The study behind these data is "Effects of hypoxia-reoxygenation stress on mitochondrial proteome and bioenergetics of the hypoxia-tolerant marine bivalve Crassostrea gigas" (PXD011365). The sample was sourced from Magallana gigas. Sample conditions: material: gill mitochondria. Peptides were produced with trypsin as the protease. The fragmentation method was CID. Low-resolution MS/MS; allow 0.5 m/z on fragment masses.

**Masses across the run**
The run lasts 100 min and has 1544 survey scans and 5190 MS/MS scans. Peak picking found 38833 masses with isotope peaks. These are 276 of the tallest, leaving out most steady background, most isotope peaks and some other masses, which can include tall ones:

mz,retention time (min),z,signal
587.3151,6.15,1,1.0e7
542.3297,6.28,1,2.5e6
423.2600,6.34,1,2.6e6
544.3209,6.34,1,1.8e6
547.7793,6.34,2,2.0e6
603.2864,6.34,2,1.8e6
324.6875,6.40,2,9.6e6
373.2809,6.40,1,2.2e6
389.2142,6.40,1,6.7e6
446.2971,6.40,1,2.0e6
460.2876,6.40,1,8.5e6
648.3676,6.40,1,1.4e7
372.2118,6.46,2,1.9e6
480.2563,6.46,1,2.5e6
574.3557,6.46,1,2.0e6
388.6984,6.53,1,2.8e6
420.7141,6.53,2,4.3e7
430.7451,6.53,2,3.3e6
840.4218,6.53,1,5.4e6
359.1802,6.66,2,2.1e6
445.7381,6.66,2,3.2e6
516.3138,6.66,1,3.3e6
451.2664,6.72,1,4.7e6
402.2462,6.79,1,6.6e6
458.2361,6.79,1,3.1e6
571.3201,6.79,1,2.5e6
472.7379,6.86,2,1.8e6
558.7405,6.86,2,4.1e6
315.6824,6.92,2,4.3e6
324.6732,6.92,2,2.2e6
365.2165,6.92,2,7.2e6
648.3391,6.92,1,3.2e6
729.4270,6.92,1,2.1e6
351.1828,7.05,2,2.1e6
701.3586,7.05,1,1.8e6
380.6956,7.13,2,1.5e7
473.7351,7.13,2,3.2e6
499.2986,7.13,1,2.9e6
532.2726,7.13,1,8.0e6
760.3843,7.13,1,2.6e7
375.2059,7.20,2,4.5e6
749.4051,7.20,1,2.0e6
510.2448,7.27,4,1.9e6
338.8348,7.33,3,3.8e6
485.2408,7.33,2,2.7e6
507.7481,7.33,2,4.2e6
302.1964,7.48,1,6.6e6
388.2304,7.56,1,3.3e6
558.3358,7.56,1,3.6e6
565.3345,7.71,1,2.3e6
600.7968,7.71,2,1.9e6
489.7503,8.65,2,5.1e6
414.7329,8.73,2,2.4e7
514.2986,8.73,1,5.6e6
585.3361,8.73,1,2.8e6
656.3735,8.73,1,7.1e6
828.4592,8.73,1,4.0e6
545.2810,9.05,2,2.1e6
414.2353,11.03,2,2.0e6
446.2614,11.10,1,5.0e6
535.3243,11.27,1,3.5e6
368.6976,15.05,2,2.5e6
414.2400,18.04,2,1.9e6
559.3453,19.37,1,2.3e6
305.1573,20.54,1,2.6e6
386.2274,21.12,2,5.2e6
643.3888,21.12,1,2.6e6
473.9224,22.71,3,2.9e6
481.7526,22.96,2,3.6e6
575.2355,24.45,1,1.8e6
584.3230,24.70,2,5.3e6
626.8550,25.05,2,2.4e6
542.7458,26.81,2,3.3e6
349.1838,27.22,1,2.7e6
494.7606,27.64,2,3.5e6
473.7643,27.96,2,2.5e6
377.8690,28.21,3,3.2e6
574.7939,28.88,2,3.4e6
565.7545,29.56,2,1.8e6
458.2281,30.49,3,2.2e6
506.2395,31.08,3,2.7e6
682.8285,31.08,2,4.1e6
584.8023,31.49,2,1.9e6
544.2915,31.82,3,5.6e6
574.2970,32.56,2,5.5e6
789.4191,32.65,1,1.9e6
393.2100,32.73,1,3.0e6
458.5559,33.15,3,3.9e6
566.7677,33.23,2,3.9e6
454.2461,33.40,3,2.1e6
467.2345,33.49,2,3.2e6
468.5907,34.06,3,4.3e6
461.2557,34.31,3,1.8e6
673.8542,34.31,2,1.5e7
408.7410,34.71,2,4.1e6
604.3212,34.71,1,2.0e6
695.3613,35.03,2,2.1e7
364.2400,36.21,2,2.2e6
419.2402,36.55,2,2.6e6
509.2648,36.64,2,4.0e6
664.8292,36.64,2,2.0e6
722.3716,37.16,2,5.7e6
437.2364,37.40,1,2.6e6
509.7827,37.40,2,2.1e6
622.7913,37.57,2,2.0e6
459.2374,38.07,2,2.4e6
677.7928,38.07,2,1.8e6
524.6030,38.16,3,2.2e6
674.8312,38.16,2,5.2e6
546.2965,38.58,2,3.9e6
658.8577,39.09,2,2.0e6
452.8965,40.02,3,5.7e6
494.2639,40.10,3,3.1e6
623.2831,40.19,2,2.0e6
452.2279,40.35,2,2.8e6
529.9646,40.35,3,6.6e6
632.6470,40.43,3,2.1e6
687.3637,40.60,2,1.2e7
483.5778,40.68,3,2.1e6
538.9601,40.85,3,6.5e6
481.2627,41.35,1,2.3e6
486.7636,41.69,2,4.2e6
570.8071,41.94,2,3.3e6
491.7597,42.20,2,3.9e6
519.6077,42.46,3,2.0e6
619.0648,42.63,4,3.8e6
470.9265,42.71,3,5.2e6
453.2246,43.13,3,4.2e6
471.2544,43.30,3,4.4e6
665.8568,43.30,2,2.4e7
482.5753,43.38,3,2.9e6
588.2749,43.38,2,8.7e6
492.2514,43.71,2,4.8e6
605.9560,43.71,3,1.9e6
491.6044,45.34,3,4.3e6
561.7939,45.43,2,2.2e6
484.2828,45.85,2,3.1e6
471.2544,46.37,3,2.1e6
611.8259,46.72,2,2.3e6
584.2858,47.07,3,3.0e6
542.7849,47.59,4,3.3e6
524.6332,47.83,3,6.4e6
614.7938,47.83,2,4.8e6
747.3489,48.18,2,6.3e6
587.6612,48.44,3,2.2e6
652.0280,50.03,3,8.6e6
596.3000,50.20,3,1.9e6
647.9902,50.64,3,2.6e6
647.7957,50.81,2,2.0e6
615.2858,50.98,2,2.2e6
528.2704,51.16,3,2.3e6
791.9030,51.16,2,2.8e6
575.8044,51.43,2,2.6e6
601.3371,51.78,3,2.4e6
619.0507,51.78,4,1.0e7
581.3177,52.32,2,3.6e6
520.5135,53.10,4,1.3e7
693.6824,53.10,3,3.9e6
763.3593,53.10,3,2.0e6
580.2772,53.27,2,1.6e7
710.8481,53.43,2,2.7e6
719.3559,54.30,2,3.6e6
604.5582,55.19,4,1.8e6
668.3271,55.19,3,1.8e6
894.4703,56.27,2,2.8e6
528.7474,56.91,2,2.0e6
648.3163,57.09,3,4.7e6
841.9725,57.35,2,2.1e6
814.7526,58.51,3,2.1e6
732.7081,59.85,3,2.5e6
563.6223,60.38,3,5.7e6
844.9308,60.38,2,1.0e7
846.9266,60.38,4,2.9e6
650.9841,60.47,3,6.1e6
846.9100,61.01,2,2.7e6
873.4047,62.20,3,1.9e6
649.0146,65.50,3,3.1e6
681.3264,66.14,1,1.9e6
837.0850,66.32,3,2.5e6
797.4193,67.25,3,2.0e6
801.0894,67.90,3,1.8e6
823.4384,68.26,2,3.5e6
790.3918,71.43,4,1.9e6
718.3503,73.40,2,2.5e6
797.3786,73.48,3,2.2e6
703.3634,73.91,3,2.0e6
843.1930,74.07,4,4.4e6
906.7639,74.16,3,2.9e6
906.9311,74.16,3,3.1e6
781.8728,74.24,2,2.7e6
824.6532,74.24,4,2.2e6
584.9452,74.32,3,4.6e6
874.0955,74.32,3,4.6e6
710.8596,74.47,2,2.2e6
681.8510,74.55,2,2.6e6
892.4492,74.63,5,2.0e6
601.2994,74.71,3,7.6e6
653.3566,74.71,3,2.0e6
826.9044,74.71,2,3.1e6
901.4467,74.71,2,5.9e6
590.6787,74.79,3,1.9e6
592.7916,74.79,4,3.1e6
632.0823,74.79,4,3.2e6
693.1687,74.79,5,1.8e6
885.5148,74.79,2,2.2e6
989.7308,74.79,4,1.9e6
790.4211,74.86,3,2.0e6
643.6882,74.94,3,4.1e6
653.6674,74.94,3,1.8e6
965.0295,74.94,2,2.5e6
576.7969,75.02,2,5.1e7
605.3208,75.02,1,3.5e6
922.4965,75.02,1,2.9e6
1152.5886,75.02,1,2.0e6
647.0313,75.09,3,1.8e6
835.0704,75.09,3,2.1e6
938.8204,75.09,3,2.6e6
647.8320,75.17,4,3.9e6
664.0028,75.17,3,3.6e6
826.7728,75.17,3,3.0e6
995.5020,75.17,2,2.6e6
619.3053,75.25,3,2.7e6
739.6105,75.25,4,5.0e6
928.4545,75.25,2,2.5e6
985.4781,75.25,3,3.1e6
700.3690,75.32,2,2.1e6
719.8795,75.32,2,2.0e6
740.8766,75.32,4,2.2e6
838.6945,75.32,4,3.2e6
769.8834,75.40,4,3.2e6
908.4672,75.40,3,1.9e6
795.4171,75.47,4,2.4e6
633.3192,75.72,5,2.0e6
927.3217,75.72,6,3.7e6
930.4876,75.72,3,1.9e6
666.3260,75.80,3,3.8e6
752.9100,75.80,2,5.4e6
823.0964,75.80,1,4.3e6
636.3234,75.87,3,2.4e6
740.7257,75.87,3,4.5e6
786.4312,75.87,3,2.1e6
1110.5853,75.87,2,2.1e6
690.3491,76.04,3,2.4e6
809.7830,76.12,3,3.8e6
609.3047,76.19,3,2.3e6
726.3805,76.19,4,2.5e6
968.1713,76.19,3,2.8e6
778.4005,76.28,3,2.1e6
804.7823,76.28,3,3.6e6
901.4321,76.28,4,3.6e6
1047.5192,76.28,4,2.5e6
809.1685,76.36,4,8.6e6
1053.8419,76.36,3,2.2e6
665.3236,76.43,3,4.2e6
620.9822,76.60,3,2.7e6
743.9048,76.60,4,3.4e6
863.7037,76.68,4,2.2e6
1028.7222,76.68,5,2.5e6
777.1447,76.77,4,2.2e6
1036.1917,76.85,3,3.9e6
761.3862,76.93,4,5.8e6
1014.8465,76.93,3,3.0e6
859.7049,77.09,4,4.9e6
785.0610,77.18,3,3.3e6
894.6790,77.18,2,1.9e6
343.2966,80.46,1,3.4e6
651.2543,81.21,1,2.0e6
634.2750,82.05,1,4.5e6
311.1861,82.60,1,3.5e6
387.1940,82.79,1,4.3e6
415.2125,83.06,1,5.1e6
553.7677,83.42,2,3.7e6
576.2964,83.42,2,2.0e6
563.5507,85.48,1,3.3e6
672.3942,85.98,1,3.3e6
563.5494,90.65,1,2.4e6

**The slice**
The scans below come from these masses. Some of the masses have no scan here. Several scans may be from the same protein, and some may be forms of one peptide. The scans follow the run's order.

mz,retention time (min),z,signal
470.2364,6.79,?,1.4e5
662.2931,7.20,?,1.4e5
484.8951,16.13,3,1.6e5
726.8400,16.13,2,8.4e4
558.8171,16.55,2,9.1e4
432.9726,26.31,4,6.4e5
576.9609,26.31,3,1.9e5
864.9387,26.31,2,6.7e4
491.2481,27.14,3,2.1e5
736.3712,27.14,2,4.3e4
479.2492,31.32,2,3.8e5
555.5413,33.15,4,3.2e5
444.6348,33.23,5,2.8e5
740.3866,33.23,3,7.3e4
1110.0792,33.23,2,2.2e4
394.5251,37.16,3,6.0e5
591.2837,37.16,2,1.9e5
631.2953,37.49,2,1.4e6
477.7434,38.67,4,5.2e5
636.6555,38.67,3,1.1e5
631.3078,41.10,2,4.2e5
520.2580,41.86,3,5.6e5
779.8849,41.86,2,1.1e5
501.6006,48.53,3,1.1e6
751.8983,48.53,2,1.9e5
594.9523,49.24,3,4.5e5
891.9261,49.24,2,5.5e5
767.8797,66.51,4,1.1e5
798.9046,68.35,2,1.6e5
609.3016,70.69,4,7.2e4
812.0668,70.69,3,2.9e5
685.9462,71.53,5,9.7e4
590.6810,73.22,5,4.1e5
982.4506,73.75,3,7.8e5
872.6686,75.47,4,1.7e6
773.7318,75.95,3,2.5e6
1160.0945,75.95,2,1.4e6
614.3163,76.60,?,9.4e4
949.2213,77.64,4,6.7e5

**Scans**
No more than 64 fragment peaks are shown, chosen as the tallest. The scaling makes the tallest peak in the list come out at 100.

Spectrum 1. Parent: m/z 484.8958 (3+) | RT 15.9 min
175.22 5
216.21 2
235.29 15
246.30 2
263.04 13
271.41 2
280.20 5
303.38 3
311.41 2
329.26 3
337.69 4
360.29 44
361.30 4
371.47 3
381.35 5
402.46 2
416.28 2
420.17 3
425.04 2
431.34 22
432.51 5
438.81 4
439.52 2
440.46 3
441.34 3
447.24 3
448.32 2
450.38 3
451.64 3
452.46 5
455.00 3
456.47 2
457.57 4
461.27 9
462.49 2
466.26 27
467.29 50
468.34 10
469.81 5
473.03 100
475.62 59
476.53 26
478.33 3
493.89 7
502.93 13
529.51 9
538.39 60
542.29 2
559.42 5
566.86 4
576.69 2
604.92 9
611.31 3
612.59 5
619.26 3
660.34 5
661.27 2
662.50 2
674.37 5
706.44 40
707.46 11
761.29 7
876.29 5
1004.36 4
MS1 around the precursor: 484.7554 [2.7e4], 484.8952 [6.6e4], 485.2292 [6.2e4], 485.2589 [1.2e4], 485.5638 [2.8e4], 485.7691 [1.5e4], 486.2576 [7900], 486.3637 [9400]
Plausible peptides: {"EDSFKATDQAGQR": 0.99}
Assignments:
538.39 → b10-H2O++
360.29 → y3
431.34 → y4
502.93 → b9-H2O++
604.92 → y11++
461.27 → b4-H2O
175.22 → y1
559.42 → y5
432.51 → y4 isotope
674.37 → y6
361.30 → y3 isotope
303.38 → y2

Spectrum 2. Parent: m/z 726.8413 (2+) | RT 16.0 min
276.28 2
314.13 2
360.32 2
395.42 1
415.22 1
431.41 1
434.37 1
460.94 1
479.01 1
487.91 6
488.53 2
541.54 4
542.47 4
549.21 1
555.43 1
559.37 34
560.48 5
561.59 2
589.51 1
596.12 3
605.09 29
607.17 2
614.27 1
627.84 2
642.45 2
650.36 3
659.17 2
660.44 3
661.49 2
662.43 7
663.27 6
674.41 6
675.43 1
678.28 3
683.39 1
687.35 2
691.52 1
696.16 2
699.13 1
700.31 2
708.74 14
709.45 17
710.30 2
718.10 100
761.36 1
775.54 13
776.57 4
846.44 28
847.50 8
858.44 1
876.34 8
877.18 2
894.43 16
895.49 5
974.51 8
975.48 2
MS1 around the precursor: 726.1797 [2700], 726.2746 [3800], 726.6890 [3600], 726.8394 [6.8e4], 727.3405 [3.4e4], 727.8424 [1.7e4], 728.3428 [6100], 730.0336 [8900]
Same neutral mass as scan 1, in a different charge state and at about the same time. The peaks in common include that scan's y3, y5, y6 and y11++.
Plausible peptides: {"EDSFKATDQAGQR": 0.99}
Assignments:
718.10 → parent-H2O++
559.37 → y5
605.09 → y11++
846.44 → y8
894.43 → b8
775.54 → y7
847.50 → y8 isotope
876.34 → b8-H2O
974.51 → y9
662.43 → y12++
487.91 → y9++
674.41 → y6
895.49 → b8 isotope
560.48 → y5 isotope
776.57 → y7 isotope
660.44 → b6-H2O
678.28 → b6
650.36 → a6
877.18 → b8-H2O isotope
360.32 → y3
975.48 → y9 isotope
661.49 → b6-H2O isotope
675.43 → y6 isotope

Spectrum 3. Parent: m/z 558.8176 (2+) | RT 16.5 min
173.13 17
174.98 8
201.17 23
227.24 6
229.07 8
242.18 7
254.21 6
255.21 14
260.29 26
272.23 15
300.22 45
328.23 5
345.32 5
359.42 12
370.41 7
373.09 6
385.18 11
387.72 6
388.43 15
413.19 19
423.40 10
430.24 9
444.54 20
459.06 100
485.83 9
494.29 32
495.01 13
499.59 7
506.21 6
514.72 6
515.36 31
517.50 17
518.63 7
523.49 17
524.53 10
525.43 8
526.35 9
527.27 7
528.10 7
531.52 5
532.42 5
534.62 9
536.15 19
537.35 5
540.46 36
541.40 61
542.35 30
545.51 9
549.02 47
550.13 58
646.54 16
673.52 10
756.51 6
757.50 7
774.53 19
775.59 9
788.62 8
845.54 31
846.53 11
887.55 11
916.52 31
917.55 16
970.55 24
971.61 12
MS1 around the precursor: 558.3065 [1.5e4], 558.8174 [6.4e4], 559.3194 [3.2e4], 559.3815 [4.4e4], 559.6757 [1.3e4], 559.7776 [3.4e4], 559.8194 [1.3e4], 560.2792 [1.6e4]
Plausible peptides: {"SLAAQEEKIK": 0.99}
Assignments:
459.06 → y8++
550.13 → parent-H2O++
515.36 → y9++
916.52 → y8
845.54 → y7
260.29 → y2
970.55 → b9
201.17 → b2
774.53 → y6
517.50 → y4
173.13 → a2
646.54 → y5
917.55 → y8 isotope
272.23 → b3
388.43 → y3
971.61 → b9 isotope
846.53 → y7 isotope
423.40 → y7++
485.83 → b9++
775.59 → y6 isotope
518.63 → y4 isotope
242.18 → y2-H2O
757.50 → y6-NH3
370.41 → y3-H2O
387.72 → y6++
756.51 → y6-H2O
254.21 → b3-H2O

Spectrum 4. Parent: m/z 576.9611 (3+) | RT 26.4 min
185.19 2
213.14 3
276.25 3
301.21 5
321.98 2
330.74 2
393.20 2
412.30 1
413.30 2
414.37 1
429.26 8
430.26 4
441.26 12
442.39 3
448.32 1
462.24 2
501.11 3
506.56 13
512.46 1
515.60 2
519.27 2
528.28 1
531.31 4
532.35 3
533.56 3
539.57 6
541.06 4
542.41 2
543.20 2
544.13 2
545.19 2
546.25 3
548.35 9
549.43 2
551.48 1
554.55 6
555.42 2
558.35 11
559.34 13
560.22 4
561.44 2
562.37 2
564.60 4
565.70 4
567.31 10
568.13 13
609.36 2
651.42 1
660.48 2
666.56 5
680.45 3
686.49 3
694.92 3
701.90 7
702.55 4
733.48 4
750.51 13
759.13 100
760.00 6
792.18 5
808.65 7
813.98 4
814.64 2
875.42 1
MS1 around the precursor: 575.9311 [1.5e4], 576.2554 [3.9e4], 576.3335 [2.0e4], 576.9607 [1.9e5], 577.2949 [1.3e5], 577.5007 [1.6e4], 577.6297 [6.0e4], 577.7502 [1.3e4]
Plausible peptides: {"LVNANHYAADEVREK": 0.99}
Assignments:
759.13 → y13++
506.56 → y13+++
701.90 → y12++
666.56 → y11++
531.31 → y4
276.25 → y2
213.14 → b2
185.19 → a2
609.36 → y10++

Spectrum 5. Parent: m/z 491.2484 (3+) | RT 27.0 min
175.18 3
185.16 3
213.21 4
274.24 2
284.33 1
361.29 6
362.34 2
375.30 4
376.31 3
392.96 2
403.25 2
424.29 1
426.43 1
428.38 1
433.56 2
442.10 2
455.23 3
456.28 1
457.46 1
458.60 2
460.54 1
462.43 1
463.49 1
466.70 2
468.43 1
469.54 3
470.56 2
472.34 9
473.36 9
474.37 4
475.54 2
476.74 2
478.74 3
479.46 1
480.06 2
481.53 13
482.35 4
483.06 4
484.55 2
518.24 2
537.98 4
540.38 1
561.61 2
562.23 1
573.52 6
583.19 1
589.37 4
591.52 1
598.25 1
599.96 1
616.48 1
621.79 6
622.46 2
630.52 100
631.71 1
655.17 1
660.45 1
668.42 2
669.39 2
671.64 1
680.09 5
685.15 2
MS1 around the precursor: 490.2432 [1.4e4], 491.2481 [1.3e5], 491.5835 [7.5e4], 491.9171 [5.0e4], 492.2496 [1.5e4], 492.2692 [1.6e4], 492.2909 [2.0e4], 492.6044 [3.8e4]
Against scan 4, this peptide measures about 257.14 Da lighter. The peaks in common include that scan's b2. Moved by the same mass, divided by the ion's charge: that scan's y11++ to 537.98 (y9++ here), y12++ to 573.52 (y10++ here), y13++ to 630.52 (y11++ here).
Plausible peptides: {"LVNANHYAADEVR": 0.99}
Assignments:
630.52 → y11++
573.52 → y10++
680.09 → y12++
213.21 → b2
537.98 → y9++
589.37 → y5
185.16 → a2
175.18 → y1

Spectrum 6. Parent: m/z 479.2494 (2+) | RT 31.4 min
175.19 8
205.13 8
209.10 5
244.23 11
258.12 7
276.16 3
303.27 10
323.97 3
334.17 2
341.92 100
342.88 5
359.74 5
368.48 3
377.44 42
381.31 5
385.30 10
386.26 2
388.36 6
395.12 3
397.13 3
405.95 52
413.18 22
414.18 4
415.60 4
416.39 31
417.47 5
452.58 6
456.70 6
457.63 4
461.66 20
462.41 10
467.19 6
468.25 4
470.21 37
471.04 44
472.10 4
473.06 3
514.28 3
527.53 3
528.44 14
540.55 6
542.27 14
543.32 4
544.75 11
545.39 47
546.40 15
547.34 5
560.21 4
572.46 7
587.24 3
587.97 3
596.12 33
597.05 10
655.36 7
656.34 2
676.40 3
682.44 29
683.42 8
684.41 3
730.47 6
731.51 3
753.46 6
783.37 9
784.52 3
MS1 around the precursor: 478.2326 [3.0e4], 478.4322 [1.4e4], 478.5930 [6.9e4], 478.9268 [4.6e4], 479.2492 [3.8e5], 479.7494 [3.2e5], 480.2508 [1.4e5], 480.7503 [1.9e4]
Plausible peptides: {"FGAHEIQR": 0.99}
Assignments:
341.92 → y5++
405.95 → y7++
545.39 → y4
377.44 → y6++
470.21 → parent-H2O++
416.39 → y3
682.44 → y5
413.18 → b4
546.40 → y4 isotope
542.27 → b5
528.44 → y4-NH3
303.27 → y2
385.30 → a4
783.37 → b7
683.42 → y5 isotope
205.13 → b2
175.19 → y1
258.12 → b3-H2O
655.36 → b6
753.46 → y6
417.47 → y3 isotope
543.32 → b5 isotope
414.18 → b4 isotope
784.52 → b7 isotope
276.16 → b3
514.28 → a5
656.34 → b6 isotope

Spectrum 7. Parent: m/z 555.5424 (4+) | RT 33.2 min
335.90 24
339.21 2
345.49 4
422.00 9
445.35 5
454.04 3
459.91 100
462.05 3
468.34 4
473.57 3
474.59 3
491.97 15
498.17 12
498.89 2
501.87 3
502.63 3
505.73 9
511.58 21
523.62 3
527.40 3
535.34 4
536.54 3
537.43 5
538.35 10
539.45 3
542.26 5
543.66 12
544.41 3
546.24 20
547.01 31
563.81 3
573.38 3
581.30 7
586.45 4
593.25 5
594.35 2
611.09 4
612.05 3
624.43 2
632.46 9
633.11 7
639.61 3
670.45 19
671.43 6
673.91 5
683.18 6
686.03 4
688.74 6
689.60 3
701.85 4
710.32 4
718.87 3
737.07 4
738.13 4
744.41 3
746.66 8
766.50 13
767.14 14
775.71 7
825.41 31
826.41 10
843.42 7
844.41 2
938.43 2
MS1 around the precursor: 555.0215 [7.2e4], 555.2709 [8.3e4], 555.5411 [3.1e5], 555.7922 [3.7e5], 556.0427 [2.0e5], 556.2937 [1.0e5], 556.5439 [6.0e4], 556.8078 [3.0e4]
Plausible peptides: {"EAERLEDIHKEQAPQINAK": 0.99}
Assignments:
459.91 → y12+++
825.41 → b7-H2O
547.01 → b9++
335.90 → y6++
670.45 → y6
766.50 → b13-H2O++
498.17 → y13+++
538.35 → b9-H2O++
826.41 → b7-H2O isotope
632.46 → y11++
422.00 → y11+++ or b7++
746.66 → y13++
843.42 → b7
671.43 → y6 isotope
445.35 → y4
573.38 → y5
844.41 → b7 isotope

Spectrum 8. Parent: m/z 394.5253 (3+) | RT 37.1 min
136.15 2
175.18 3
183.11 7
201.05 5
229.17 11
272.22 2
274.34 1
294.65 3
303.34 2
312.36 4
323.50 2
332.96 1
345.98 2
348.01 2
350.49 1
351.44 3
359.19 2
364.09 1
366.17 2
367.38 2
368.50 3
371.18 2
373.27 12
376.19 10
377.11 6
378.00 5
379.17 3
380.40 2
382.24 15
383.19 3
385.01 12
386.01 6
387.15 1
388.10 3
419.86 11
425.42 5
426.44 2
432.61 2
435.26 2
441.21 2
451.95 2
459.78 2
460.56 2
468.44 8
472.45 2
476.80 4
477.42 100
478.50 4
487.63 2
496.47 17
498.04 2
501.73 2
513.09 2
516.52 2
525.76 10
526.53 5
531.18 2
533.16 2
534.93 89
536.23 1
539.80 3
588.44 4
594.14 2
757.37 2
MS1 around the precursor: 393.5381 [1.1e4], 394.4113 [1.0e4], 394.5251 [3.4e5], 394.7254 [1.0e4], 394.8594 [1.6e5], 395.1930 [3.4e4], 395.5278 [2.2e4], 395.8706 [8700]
Plausible peptides: {"LDDSYYLHR": 0.99}
Assignments:
477.42 → y7++
534.93 → y8++
419.86 → y6++
229.17 → b2
376.19 → y5++
525.76 → y8-H2O++
425.42 → y3
588.44 → y4
312.36 → y2
175.18 → y1
757.37 → b6
426.44 → y3 isotope

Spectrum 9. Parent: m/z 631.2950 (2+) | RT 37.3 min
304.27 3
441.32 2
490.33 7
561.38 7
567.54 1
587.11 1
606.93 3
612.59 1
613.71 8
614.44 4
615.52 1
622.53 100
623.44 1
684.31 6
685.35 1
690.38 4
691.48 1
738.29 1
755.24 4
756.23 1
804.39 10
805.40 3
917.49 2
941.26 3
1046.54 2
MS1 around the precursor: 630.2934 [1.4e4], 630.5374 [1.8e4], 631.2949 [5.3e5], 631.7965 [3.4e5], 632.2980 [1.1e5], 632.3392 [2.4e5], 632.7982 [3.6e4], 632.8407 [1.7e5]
Plausible peptides: {"QSEINEAWER": 0.99}
Assignments:
622.53 → parent-H2O++
804.39 → y6
561.38 → y4
490.33 → y3
684.31 → b6-NH3
755.24 → b7-NH3
690.38 → y5
304.27 → y2
805.40 → y6 isotope
917.49 → y7
691.48 → y5 isotope
685.35 → b6-NH3 isotope
756.23 → b7-NH3 isotope

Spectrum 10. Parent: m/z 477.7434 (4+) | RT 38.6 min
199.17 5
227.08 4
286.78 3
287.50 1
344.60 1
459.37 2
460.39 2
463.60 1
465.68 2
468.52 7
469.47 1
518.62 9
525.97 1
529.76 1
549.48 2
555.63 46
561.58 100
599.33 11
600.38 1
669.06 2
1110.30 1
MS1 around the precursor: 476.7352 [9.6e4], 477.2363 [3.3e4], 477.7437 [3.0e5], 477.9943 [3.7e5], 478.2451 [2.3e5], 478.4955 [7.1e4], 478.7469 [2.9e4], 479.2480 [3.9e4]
Plausible peptides: {"LIESEHYAYDDVAVKR": 0.90}
Assignments:
561.58 → y14+++
555.63 → y14-H2O+++ or y14-NH3+++
599.33 → y15+++
518.62 → y13+++ or y9++
199.17 → a2
227.08 → b2

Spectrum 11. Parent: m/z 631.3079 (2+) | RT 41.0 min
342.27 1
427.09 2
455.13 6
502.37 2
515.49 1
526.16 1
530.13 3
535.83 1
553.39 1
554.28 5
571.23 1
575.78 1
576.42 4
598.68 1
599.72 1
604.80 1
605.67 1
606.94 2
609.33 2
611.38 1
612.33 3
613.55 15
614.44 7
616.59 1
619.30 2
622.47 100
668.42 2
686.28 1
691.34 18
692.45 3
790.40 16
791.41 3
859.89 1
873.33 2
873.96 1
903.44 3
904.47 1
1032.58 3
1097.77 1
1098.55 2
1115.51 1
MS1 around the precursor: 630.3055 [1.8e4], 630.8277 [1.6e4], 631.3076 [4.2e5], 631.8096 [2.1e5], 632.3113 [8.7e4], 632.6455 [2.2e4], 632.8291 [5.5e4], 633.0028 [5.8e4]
Plausible peptides: {"QTEIVDNWEK": 0.99}
Assignments:
622.47 → parent-H2O++
691.34 → y5
790.40 → y6
455.13 → b4-NH3
554.28 → b5-NH3
576.42 → y4
791.41 → y6 isotope
903.44 → y7
1032.58 → y8
692.45 → y5 isotope
904.47 → y7 isotope

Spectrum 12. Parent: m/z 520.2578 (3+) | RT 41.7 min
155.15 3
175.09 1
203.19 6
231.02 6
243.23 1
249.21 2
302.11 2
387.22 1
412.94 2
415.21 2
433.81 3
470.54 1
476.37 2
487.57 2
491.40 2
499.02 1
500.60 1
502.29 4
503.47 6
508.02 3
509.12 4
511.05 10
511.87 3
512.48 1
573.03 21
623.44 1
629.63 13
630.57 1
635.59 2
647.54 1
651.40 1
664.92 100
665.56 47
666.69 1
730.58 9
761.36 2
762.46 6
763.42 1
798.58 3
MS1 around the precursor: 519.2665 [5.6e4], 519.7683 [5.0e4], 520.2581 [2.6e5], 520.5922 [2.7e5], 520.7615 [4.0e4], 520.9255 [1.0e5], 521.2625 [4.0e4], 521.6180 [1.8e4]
Plausible peptides: {"VMALYDYSEKSPR": 0.99}
Assignments:
664.92 → y11++
573.03 → y9++
629.63 → y10++
730.58 → y12++
231.02 → b2
203.19 → a2
433.81 → y7++
491.40 → y8++
302.11 → b3

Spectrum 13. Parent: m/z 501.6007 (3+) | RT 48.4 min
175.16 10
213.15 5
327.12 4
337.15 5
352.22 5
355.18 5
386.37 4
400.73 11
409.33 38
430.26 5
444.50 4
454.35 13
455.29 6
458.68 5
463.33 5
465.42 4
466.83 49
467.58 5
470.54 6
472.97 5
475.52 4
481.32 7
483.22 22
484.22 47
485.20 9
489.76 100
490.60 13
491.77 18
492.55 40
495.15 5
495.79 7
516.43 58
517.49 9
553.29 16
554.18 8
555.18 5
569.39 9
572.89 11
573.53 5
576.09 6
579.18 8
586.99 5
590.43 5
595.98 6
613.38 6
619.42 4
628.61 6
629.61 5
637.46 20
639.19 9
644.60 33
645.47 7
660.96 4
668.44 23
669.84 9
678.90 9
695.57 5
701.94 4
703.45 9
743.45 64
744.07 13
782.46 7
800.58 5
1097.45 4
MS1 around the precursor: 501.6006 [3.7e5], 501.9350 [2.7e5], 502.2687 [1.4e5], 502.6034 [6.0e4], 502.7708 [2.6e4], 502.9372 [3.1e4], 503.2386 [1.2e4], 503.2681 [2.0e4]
Plausible peptides: {"QTEIVDNWEKLK": 0.99}
Assignments:
516.43 → y8++
466.83 → y7++
409.33 → y6++
637.46 → y10++
553.29 → b5-H2O
454.35 → b4-H2O
572.89 → y9++
703.45 → y5
678.90 → b11++ or y11-H2O++
669.84 → b11-H2O++
495.79 → parent-H2O+++
782.46 → b7-H2O
352.22 → y5++
213.15 → b2-NH3
1097.45 → b9-H2O

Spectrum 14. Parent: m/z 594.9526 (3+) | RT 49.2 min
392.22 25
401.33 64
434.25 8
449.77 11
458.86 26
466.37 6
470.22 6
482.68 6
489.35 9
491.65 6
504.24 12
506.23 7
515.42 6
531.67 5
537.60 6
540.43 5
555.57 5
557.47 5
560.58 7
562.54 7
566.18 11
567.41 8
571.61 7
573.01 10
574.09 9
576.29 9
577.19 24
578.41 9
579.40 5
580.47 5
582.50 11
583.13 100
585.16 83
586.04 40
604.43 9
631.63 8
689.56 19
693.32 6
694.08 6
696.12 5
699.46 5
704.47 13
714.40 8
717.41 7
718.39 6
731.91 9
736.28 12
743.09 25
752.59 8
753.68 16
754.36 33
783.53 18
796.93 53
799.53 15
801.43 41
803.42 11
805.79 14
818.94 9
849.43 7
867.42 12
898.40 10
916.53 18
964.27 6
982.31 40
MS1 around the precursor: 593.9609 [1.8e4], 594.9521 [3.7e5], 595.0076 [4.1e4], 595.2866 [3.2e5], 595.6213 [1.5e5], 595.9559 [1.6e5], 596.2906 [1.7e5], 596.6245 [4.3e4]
Plausible peptides: {"TASDESYLDPTNLQTK": 0.90}
Assignments:
401.33 → y7++
796.93 → y14-H2O++
801.43 → y7
982.31 → b9
754.36 → b7
458.86 → y8++
916.53 → y8
805.79 → y14++
704.47 → y6
504.24 → b5
736.28 → b7-H2O
867.42 → b8
489.35 → y4
818.94 → b15++
434.25 → b8++
849.43 → b8-H2O
515.42 → y9++
540.43 → b10++

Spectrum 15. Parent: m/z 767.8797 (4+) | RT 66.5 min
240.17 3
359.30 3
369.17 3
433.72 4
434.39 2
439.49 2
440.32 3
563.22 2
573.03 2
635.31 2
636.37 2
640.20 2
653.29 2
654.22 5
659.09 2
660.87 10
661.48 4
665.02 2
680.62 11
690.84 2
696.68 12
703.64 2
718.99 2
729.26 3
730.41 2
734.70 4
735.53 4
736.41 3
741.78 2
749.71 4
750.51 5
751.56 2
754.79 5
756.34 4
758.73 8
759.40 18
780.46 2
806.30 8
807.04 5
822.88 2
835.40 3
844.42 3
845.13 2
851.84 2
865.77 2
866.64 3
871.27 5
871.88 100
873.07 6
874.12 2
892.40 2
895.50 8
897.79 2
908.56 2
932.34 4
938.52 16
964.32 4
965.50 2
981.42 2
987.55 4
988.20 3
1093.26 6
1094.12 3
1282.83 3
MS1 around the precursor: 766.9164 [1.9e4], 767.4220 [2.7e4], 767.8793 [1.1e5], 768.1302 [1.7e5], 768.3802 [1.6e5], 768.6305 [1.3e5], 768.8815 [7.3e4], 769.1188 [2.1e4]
Plausible peptides: {"QQEAPVVDDLGTEKVMALYDYSEKSPR": 0.99}
Assignments:
871.88 → y23+++
938.52 → y25+++
696.68 → y18+++
895.50 → y24+++
806.30 → y21+++
433.72 → y7++
987.55 → y17++
359.30 → y3
240.17 → b2-NH3
369.17 → b3-NH3
635.31 → b6-H2O
653.29 → b6
908.56 → y15++

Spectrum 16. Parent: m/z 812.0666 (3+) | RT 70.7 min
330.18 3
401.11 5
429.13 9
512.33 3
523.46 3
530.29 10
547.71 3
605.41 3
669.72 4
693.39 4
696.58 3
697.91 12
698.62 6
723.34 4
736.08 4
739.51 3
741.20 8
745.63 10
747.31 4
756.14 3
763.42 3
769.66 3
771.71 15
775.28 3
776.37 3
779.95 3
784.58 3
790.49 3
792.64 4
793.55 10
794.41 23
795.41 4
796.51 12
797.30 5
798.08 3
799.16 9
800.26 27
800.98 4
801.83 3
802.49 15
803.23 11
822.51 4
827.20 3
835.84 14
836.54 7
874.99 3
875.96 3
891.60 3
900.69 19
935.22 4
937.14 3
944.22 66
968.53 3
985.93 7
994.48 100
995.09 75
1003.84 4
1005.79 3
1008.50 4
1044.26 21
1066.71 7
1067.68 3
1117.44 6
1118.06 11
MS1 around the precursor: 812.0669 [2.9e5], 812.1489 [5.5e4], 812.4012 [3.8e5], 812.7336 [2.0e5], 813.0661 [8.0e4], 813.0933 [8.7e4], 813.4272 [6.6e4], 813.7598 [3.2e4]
Plausible peptides: {"EAFVTSEEFGQDLEHVEVLQK": 0.99}
Assignments:
994.48 → y17++
944.22 → y16++
1044.26 → y18++
900.69 → y15++
771.71 → y13++
835.84 → y14++
697.91 → y12++
745.63 → y19+++
530.29 → b5-H2O
429.13 → b4-H2O
605.41 → y10++
330.18 → b3-H2O

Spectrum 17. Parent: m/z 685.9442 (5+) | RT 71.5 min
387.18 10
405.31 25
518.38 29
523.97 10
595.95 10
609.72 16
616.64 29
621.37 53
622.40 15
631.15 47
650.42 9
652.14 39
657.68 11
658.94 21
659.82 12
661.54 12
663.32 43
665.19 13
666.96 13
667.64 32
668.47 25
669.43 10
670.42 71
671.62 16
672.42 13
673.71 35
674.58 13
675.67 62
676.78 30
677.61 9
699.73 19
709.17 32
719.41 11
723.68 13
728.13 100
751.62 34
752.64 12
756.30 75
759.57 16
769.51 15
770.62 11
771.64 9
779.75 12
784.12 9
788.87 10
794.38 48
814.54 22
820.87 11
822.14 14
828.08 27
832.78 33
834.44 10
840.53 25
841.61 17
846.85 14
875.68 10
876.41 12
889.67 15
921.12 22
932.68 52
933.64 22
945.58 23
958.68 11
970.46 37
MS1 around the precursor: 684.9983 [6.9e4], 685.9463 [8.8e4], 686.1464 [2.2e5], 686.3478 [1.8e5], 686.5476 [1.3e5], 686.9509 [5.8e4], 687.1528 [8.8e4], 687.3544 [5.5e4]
Plausible peptides: {"HQNFEAELDANKNRIETIQQTGEQLIEEK": 0.55, "another sequence or form": 0.45}
Assignments:
932.68 → b24+++
794.38 → b20+++
631.15 → y5
652.14 → y11++
970.46 → b25+++
751.62 → b19+++
518.38 → y4
405.31 → y3
945.58 → y8
759.57 → y6
834.44 → b14++

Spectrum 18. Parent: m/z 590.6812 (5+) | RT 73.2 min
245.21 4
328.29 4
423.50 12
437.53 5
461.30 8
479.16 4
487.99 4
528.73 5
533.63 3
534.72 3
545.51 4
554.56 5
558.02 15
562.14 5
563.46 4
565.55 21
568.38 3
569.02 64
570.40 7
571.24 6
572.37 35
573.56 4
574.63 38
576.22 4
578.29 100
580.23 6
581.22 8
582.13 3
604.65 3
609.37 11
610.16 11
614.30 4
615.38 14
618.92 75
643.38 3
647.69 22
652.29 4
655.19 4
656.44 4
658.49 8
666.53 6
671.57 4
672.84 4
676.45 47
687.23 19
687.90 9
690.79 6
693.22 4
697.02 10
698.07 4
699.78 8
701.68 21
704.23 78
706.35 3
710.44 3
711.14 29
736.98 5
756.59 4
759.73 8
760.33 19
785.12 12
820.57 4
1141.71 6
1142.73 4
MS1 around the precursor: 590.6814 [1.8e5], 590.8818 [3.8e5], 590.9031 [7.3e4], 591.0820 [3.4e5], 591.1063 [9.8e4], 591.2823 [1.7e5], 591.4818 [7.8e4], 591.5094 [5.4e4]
Plausible peptides: {"M[+15.9949]TDDGHFASEEIQQKIEELQDRWK": 0.99}
Assignments:
618.92 → b11++
572.37 → y13+++
711.14 → y17+++
687.23 → y16+++
615.38 → y14+++
423.50 → y6++
759.73 → y18+++
655.19 → b6-H2O
479.16 → b4

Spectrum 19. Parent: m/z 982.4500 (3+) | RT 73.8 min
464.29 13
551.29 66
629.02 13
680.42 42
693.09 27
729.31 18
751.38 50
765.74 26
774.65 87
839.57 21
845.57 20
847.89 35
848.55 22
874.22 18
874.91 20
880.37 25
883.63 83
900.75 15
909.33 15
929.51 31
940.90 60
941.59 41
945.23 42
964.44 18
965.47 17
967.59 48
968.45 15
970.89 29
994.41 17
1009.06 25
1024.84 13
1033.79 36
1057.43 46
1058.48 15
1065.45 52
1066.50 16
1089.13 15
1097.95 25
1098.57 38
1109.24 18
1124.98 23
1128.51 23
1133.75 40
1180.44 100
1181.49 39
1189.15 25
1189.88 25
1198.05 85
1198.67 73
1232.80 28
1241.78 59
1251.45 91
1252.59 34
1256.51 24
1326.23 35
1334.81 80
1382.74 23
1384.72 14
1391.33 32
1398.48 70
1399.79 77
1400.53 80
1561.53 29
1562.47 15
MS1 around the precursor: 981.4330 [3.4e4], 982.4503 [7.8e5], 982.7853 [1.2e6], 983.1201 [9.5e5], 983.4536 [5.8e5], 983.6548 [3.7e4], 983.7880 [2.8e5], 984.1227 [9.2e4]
Plausible peptides: {"KQDLEDSLQAQQYFADANEAESWMK": 0.99}
Assignments:
1180.44 → y10
1251.45 → y11
774.65 → b13++
1198.05 → b21++
883.63 → b15++
1400.53 → b24++
1334.81 → b23++
1398.48 → y12
551.29 → y4
940.90 → b16++
1241.78 → b22++
1065.45 → y9
751.38 → y6
967.59 → b17-H2O++
1057.43 → b9
680.42 → y5
945.23 → y16++
1133.75 → b20++
1181.49 → y10 isotope
1033.79 → b18++
847.89 → b14++
1252.59 → y11 isotope
929.51 → b8
1561.53 → y13
1232.80 → b22-H2O++
693.09 → b12++
880.37 → y7
1009.06 → y17++
1097.95 → b19++
1189.15 → b21-H2O++
1256.51 → b11
1124.98 → b20-NH3++ or b20-H2O++
1128.51 → b10
874.91 → b15-NH3++ or b15-H2O++
845.57 → y14++
1109.24 → y19++
729.31 → b6
994.41 → y8
1066.50 → y9 isotope
1562.47 → y13 isotope
1058.48 → b9 isotope
1089.13 → b19-H2O++
909.33 → y15++
1384.72 → b12
464.29 → y3
629.02 → b11++

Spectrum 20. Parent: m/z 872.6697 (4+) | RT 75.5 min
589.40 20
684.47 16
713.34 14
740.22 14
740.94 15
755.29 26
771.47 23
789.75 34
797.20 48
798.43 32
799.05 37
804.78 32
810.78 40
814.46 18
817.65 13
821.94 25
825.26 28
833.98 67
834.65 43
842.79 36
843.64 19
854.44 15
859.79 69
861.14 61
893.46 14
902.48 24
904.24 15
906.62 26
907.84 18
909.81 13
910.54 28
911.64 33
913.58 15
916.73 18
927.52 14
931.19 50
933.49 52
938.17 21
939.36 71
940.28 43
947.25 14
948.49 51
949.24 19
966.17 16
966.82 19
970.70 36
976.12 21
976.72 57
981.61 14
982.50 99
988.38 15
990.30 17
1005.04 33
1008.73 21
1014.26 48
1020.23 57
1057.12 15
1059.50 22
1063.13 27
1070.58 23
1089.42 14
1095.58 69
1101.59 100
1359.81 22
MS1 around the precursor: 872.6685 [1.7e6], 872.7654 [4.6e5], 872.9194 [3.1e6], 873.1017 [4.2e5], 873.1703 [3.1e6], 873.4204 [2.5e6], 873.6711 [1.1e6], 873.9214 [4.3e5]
Plausible peptides: {"DADELESWIYEKLQTASDESYKDPTNLQAK": 0.99}
Assignments:
1101.59 → y28+++
982.50 → y25+++
833.98 → y15++
861.14 → b14++
1020.23 → y26+++
948.49 → y17++
797.20 → b13++
810.78 → y21+++
1005.04 → y18++
911.64 → b15++
1063.13 → y27+++
906.62 → b23+++
902.48 → b15-H2O++
771.47 → y7
1059.50 → b9
938.17 → b16-H2O++
589.40 → y10++
947.25 → b16++
713.34 → y19+++
981.61 → b17-H2O++

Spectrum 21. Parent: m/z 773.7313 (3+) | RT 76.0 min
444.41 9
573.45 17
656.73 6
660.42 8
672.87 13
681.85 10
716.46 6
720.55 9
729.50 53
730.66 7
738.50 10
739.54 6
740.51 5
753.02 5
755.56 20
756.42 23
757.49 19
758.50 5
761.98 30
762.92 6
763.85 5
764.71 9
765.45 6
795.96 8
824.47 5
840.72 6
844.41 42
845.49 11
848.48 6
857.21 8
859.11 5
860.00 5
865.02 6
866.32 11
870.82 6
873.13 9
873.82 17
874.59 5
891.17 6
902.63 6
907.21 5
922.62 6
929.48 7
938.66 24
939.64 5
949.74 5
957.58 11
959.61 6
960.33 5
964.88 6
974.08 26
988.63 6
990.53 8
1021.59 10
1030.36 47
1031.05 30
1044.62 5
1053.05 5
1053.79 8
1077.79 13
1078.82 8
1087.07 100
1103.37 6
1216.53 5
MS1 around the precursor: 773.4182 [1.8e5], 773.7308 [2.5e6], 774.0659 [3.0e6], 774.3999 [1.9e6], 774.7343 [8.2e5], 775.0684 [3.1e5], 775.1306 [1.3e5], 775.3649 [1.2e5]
Plausible peptides: {"QEAFLANTDLGDSLDGVEALIK": 0.99}
Assignments:
1087.07 → b21++
729.50 → y7
1030.36 → b20++
844.41 → y8
974.08 → b19++
938.66 → b18++
756.42 → b7-H2O
573.45 → y5
873.82 → b17++
672.87 → b13-H2O++
845.49 → y8 isotope
957.58 → y9
866.32 → y17++
681.85 → b13++
738.50 → b14++
1021.59 → b20-H2O++
444.41 → y4
660.42 → b6
857.21 → y17-H2O++
795.96 → b15++
990.53 → b9
929.48 → b18-H2O++
730.66 → y7 isotope
922.62 → y18++
1044.62 → y10
824.47 → b16++

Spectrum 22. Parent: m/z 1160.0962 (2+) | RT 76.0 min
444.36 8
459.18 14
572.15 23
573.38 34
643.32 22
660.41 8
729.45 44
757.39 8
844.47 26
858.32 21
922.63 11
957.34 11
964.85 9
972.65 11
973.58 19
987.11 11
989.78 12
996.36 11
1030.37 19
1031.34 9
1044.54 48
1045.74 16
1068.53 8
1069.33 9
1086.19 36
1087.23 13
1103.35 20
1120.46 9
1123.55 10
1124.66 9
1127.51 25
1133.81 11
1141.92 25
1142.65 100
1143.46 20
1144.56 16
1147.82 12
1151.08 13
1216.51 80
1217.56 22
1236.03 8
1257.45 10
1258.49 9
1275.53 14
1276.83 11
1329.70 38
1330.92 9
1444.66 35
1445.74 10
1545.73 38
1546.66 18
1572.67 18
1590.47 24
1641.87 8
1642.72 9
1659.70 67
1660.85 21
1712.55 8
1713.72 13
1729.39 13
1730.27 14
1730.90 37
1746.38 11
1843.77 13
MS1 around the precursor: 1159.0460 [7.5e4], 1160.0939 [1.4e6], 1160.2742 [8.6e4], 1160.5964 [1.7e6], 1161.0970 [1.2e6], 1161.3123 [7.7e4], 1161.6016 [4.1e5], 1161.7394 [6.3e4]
The same neutral mass as scan 21, at another charge and at about the same time. The peaks in common include scan 21's b6, y4, y5, y7, y8, y9, y10 and y18++.
Plausible peptides: {"QEAFLANTDLGDSLDGVEALIK": 0.99}
Assignments:
1216.51 → y12
1659.70 → y16
1044.54 → y10
729.45 → y7
1329.70 → y13
1545.73 → y15
1730.90 → y17
1444.66 → y14
573.38 → y5
844.47 → y8
572.15 → b5-NH3
643.32 → b6-NH3
1217.56 → y12 isotope
858.32 → b8-NH3
1660.85 → y16 isotope
1103.35 → b10
1546.66 → y15 isotope
1572.67 → b15-H2O
1045.74 → y10 isotope
1275.53 → b12
459.18 → b4-NH3
1713.72 → y17-NH3
1151.08 → parent-H2O++
1843.77 → y18
922.63 → y18++
957.34 → y9
1257.45 → b12-H2O
1445.74 → y14 isotope
1642.72 → y16-NH3
444.36 → y4
757.39 → b7-NH3
660.41 → b6
1641.87 → y16-H2O

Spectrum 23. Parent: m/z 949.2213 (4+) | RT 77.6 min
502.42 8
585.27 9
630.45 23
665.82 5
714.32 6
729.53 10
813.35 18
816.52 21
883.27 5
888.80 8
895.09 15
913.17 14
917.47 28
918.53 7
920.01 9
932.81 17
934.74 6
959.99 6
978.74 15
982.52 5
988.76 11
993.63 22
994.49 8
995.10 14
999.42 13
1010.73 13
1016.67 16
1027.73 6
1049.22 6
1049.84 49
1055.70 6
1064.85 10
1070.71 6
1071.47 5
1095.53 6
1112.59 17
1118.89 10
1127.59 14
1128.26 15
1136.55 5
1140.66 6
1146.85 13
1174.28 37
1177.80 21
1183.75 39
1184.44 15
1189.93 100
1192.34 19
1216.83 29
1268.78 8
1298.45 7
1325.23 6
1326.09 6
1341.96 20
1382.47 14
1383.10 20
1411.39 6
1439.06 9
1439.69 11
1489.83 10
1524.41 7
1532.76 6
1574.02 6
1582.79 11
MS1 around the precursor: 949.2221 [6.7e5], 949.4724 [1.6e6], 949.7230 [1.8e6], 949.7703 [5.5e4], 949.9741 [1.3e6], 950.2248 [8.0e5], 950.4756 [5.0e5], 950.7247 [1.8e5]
Plausible peptides: {"NIEDIEVWLGEIEGQLMSEDYGKDLTSVQNLQK": 0.99}
Assignments:
1189.93 → y31+++
917.47 → y8
630.45 → y5
816.52 → y7
1383.10 → b24++
1341.96 → y24++
1192.34 → y21++
813.35 → b7
1112.59 → b9
932.81 → y25+++
978.74 → y17++
895.09 → y24+++
913.17 → y16++
1127.59 → y20++ or y10-H2O
1146.85 → y30+++
999.42 → b8
1582.79 → b28++
729.53 → y6
1489.83 → b26++
920.01 → b16++
585.27 → b5
1439.06 → b25++
502.42 → y4
918.53 → y8 isotope
1524.41 → b27-H2O++
1325.23 → b23++
1095.53 → b9-NH3
1070.71 → y28+++
714.32 → b6
1027.73 → y27+++
665.82 → y12++
982.52 → b8-NH3

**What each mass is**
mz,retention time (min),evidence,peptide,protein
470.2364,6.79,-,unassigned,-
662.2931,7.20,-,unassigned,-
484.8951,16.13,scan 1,EDSFKATDQAGQR,Spectrin alpha chain (K1R401)
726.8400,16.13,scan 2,EDSFKATDQAGQR,Spectrin alpha chain (K1R401)
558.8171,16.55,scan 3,SLAAQEEKIK,Spectrin alpha chain (K1R401)
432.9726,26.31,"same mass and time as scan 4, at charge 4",LVNANHYAADEVREK,Spectrin alpha chain (K1R401)
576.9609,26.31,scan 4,LVNANHYAADEVREK,Spectrin alpha chain (K1R401)
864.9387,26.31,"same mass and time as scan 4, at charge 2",LVNANHYAADEVREK,Spectrin alpha chain (K1R401)
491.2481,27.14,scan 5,LVNANHYAADEVR,Spectrin alpha chain (K1R401)
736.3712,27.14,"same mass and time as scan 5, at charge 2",LVNANHYAADEVR,Spectrin alpha chain (K1R401)
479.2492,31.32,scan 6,FGAHEIQR,Spectrin alpha chain (K1R401)
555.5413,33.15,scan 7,EAERLEDIHKEQAPQINAK,Spectrin alpha chain (K1R401)
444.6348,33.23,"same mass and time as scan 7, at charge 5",EAERLEDIHKEQAPQINAK,Spectrin alpha chain (K1R401)
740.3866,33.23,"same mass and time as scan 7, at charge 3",EAERLEDIHKEQAPQINAK,Spectrin alpha chain (K1R401)
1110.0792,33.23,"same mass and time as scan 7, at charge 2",EAERLEDIHKEQAPQINAK,Spectrin alpha chain (K1R401)
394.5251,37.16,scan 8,LDDSYYLHR,Spectrin alpha chain (K1R401)
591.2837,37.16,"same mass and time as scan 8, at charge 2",LDDSYYLHR,Spectrin alpha chain (K1R401)
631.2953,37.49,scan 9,QSEINEAWER,Spectrin alpha chain (K1R401)
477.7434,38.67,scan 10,LIESEHYAYDDVAVKR,Spectrin alpha chain (K1R401)
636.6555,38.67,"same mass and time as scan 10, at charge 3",LIESEHYAYDDVAVKR,Spectrin alpha chain (K1R401)
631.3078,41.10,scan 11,QTEIVDNWEK,Spectrin alpha chain (K1R401)
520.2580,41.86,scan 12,VMALYDYSEKSPR,Spectrin alpha chain (K1R401)
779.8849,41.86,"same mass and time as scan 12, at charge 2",VMALYDYSEKSPR,Spectrin alpha chain (K1R401)
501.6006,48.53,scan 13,QTEIVDNWEKLK,Spectrin alpha chain (K1R401)
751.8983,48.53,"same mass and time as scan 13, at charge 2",QTEIVDNWEKLK,Spectrin alpha chain (K1R401)
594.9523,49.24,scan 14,TASDESYLDPTNLQTK,Spectrin alpha chain (K1R401)
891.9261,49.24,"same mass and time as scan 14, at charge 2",TASDESYLDPTNLQTK,Spectrin alpha chain (K1R401)
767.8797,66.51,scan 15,QQEAPVVDDLGTEKVMALYDYSEKSPR,Spectrin alpha chain (K1R401)
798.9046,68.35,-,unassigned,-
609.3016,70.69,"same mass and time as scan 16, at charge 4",EAFVTSEEFGQDLEHVEVLQK,Spectrin alpha chain (K1R401)
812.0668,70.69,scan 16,EAFVTSEEFGQDLEHVEVLQK,Spectrin alpha chain (K1R401)
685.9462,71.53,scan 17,HQNFEAELDANKNRIETIQQTGEQLIEEK (uncertain),"Spectrin alpha chain (K1R401), if the peptide is right"
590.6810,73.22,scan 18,M[+15.9949]TDDGHFASEEIQQKIEELQDRWK,Spectrin alpha chain (K1R401)
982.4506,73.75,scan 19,KQDLEDSLQAQQYFADANEAESWMK,Spectrin alpha chain (K1R401)
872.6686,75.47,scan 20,DADELESWIYEKLQTASDESYKDPTNLQAK,Spectrin alpha chain (K1R401)
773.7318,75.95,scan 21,QEAFLANTDLGDSLDGVEALIK,Spectrin alpha chain (K1R401)
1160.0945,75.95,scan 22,QEAFLANTDLGDSLDGVEALIK,Spectrin alpha chain (K1R401)
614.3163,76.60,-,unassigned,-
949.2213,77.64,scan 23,NIEDIEVWLGEIEGQLMSEDYGKDLTSVQNLQK,Spectrin alpha chain (K1R401)

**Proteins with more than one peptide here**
- Scans 1, 2, 3, 4, 5, 6, 7, 8, 9, 10, 11, 12, 13, 14, 15, 16, 18, 19, 20, 21, 22 and 23: 20 peptides of Spectrin alpha chain (CGI_10025721, K1R401, Magallana gigas). These scans cover residues 55-84, 172-192, 243-252, 265-272, 330-360, 370-378, 427-454, 499-520, 528-537, 546-561, 608-623, 699-731, 863-886, 896-920 and 971-997 of its 2475 residues. Scan 17 may belong here too.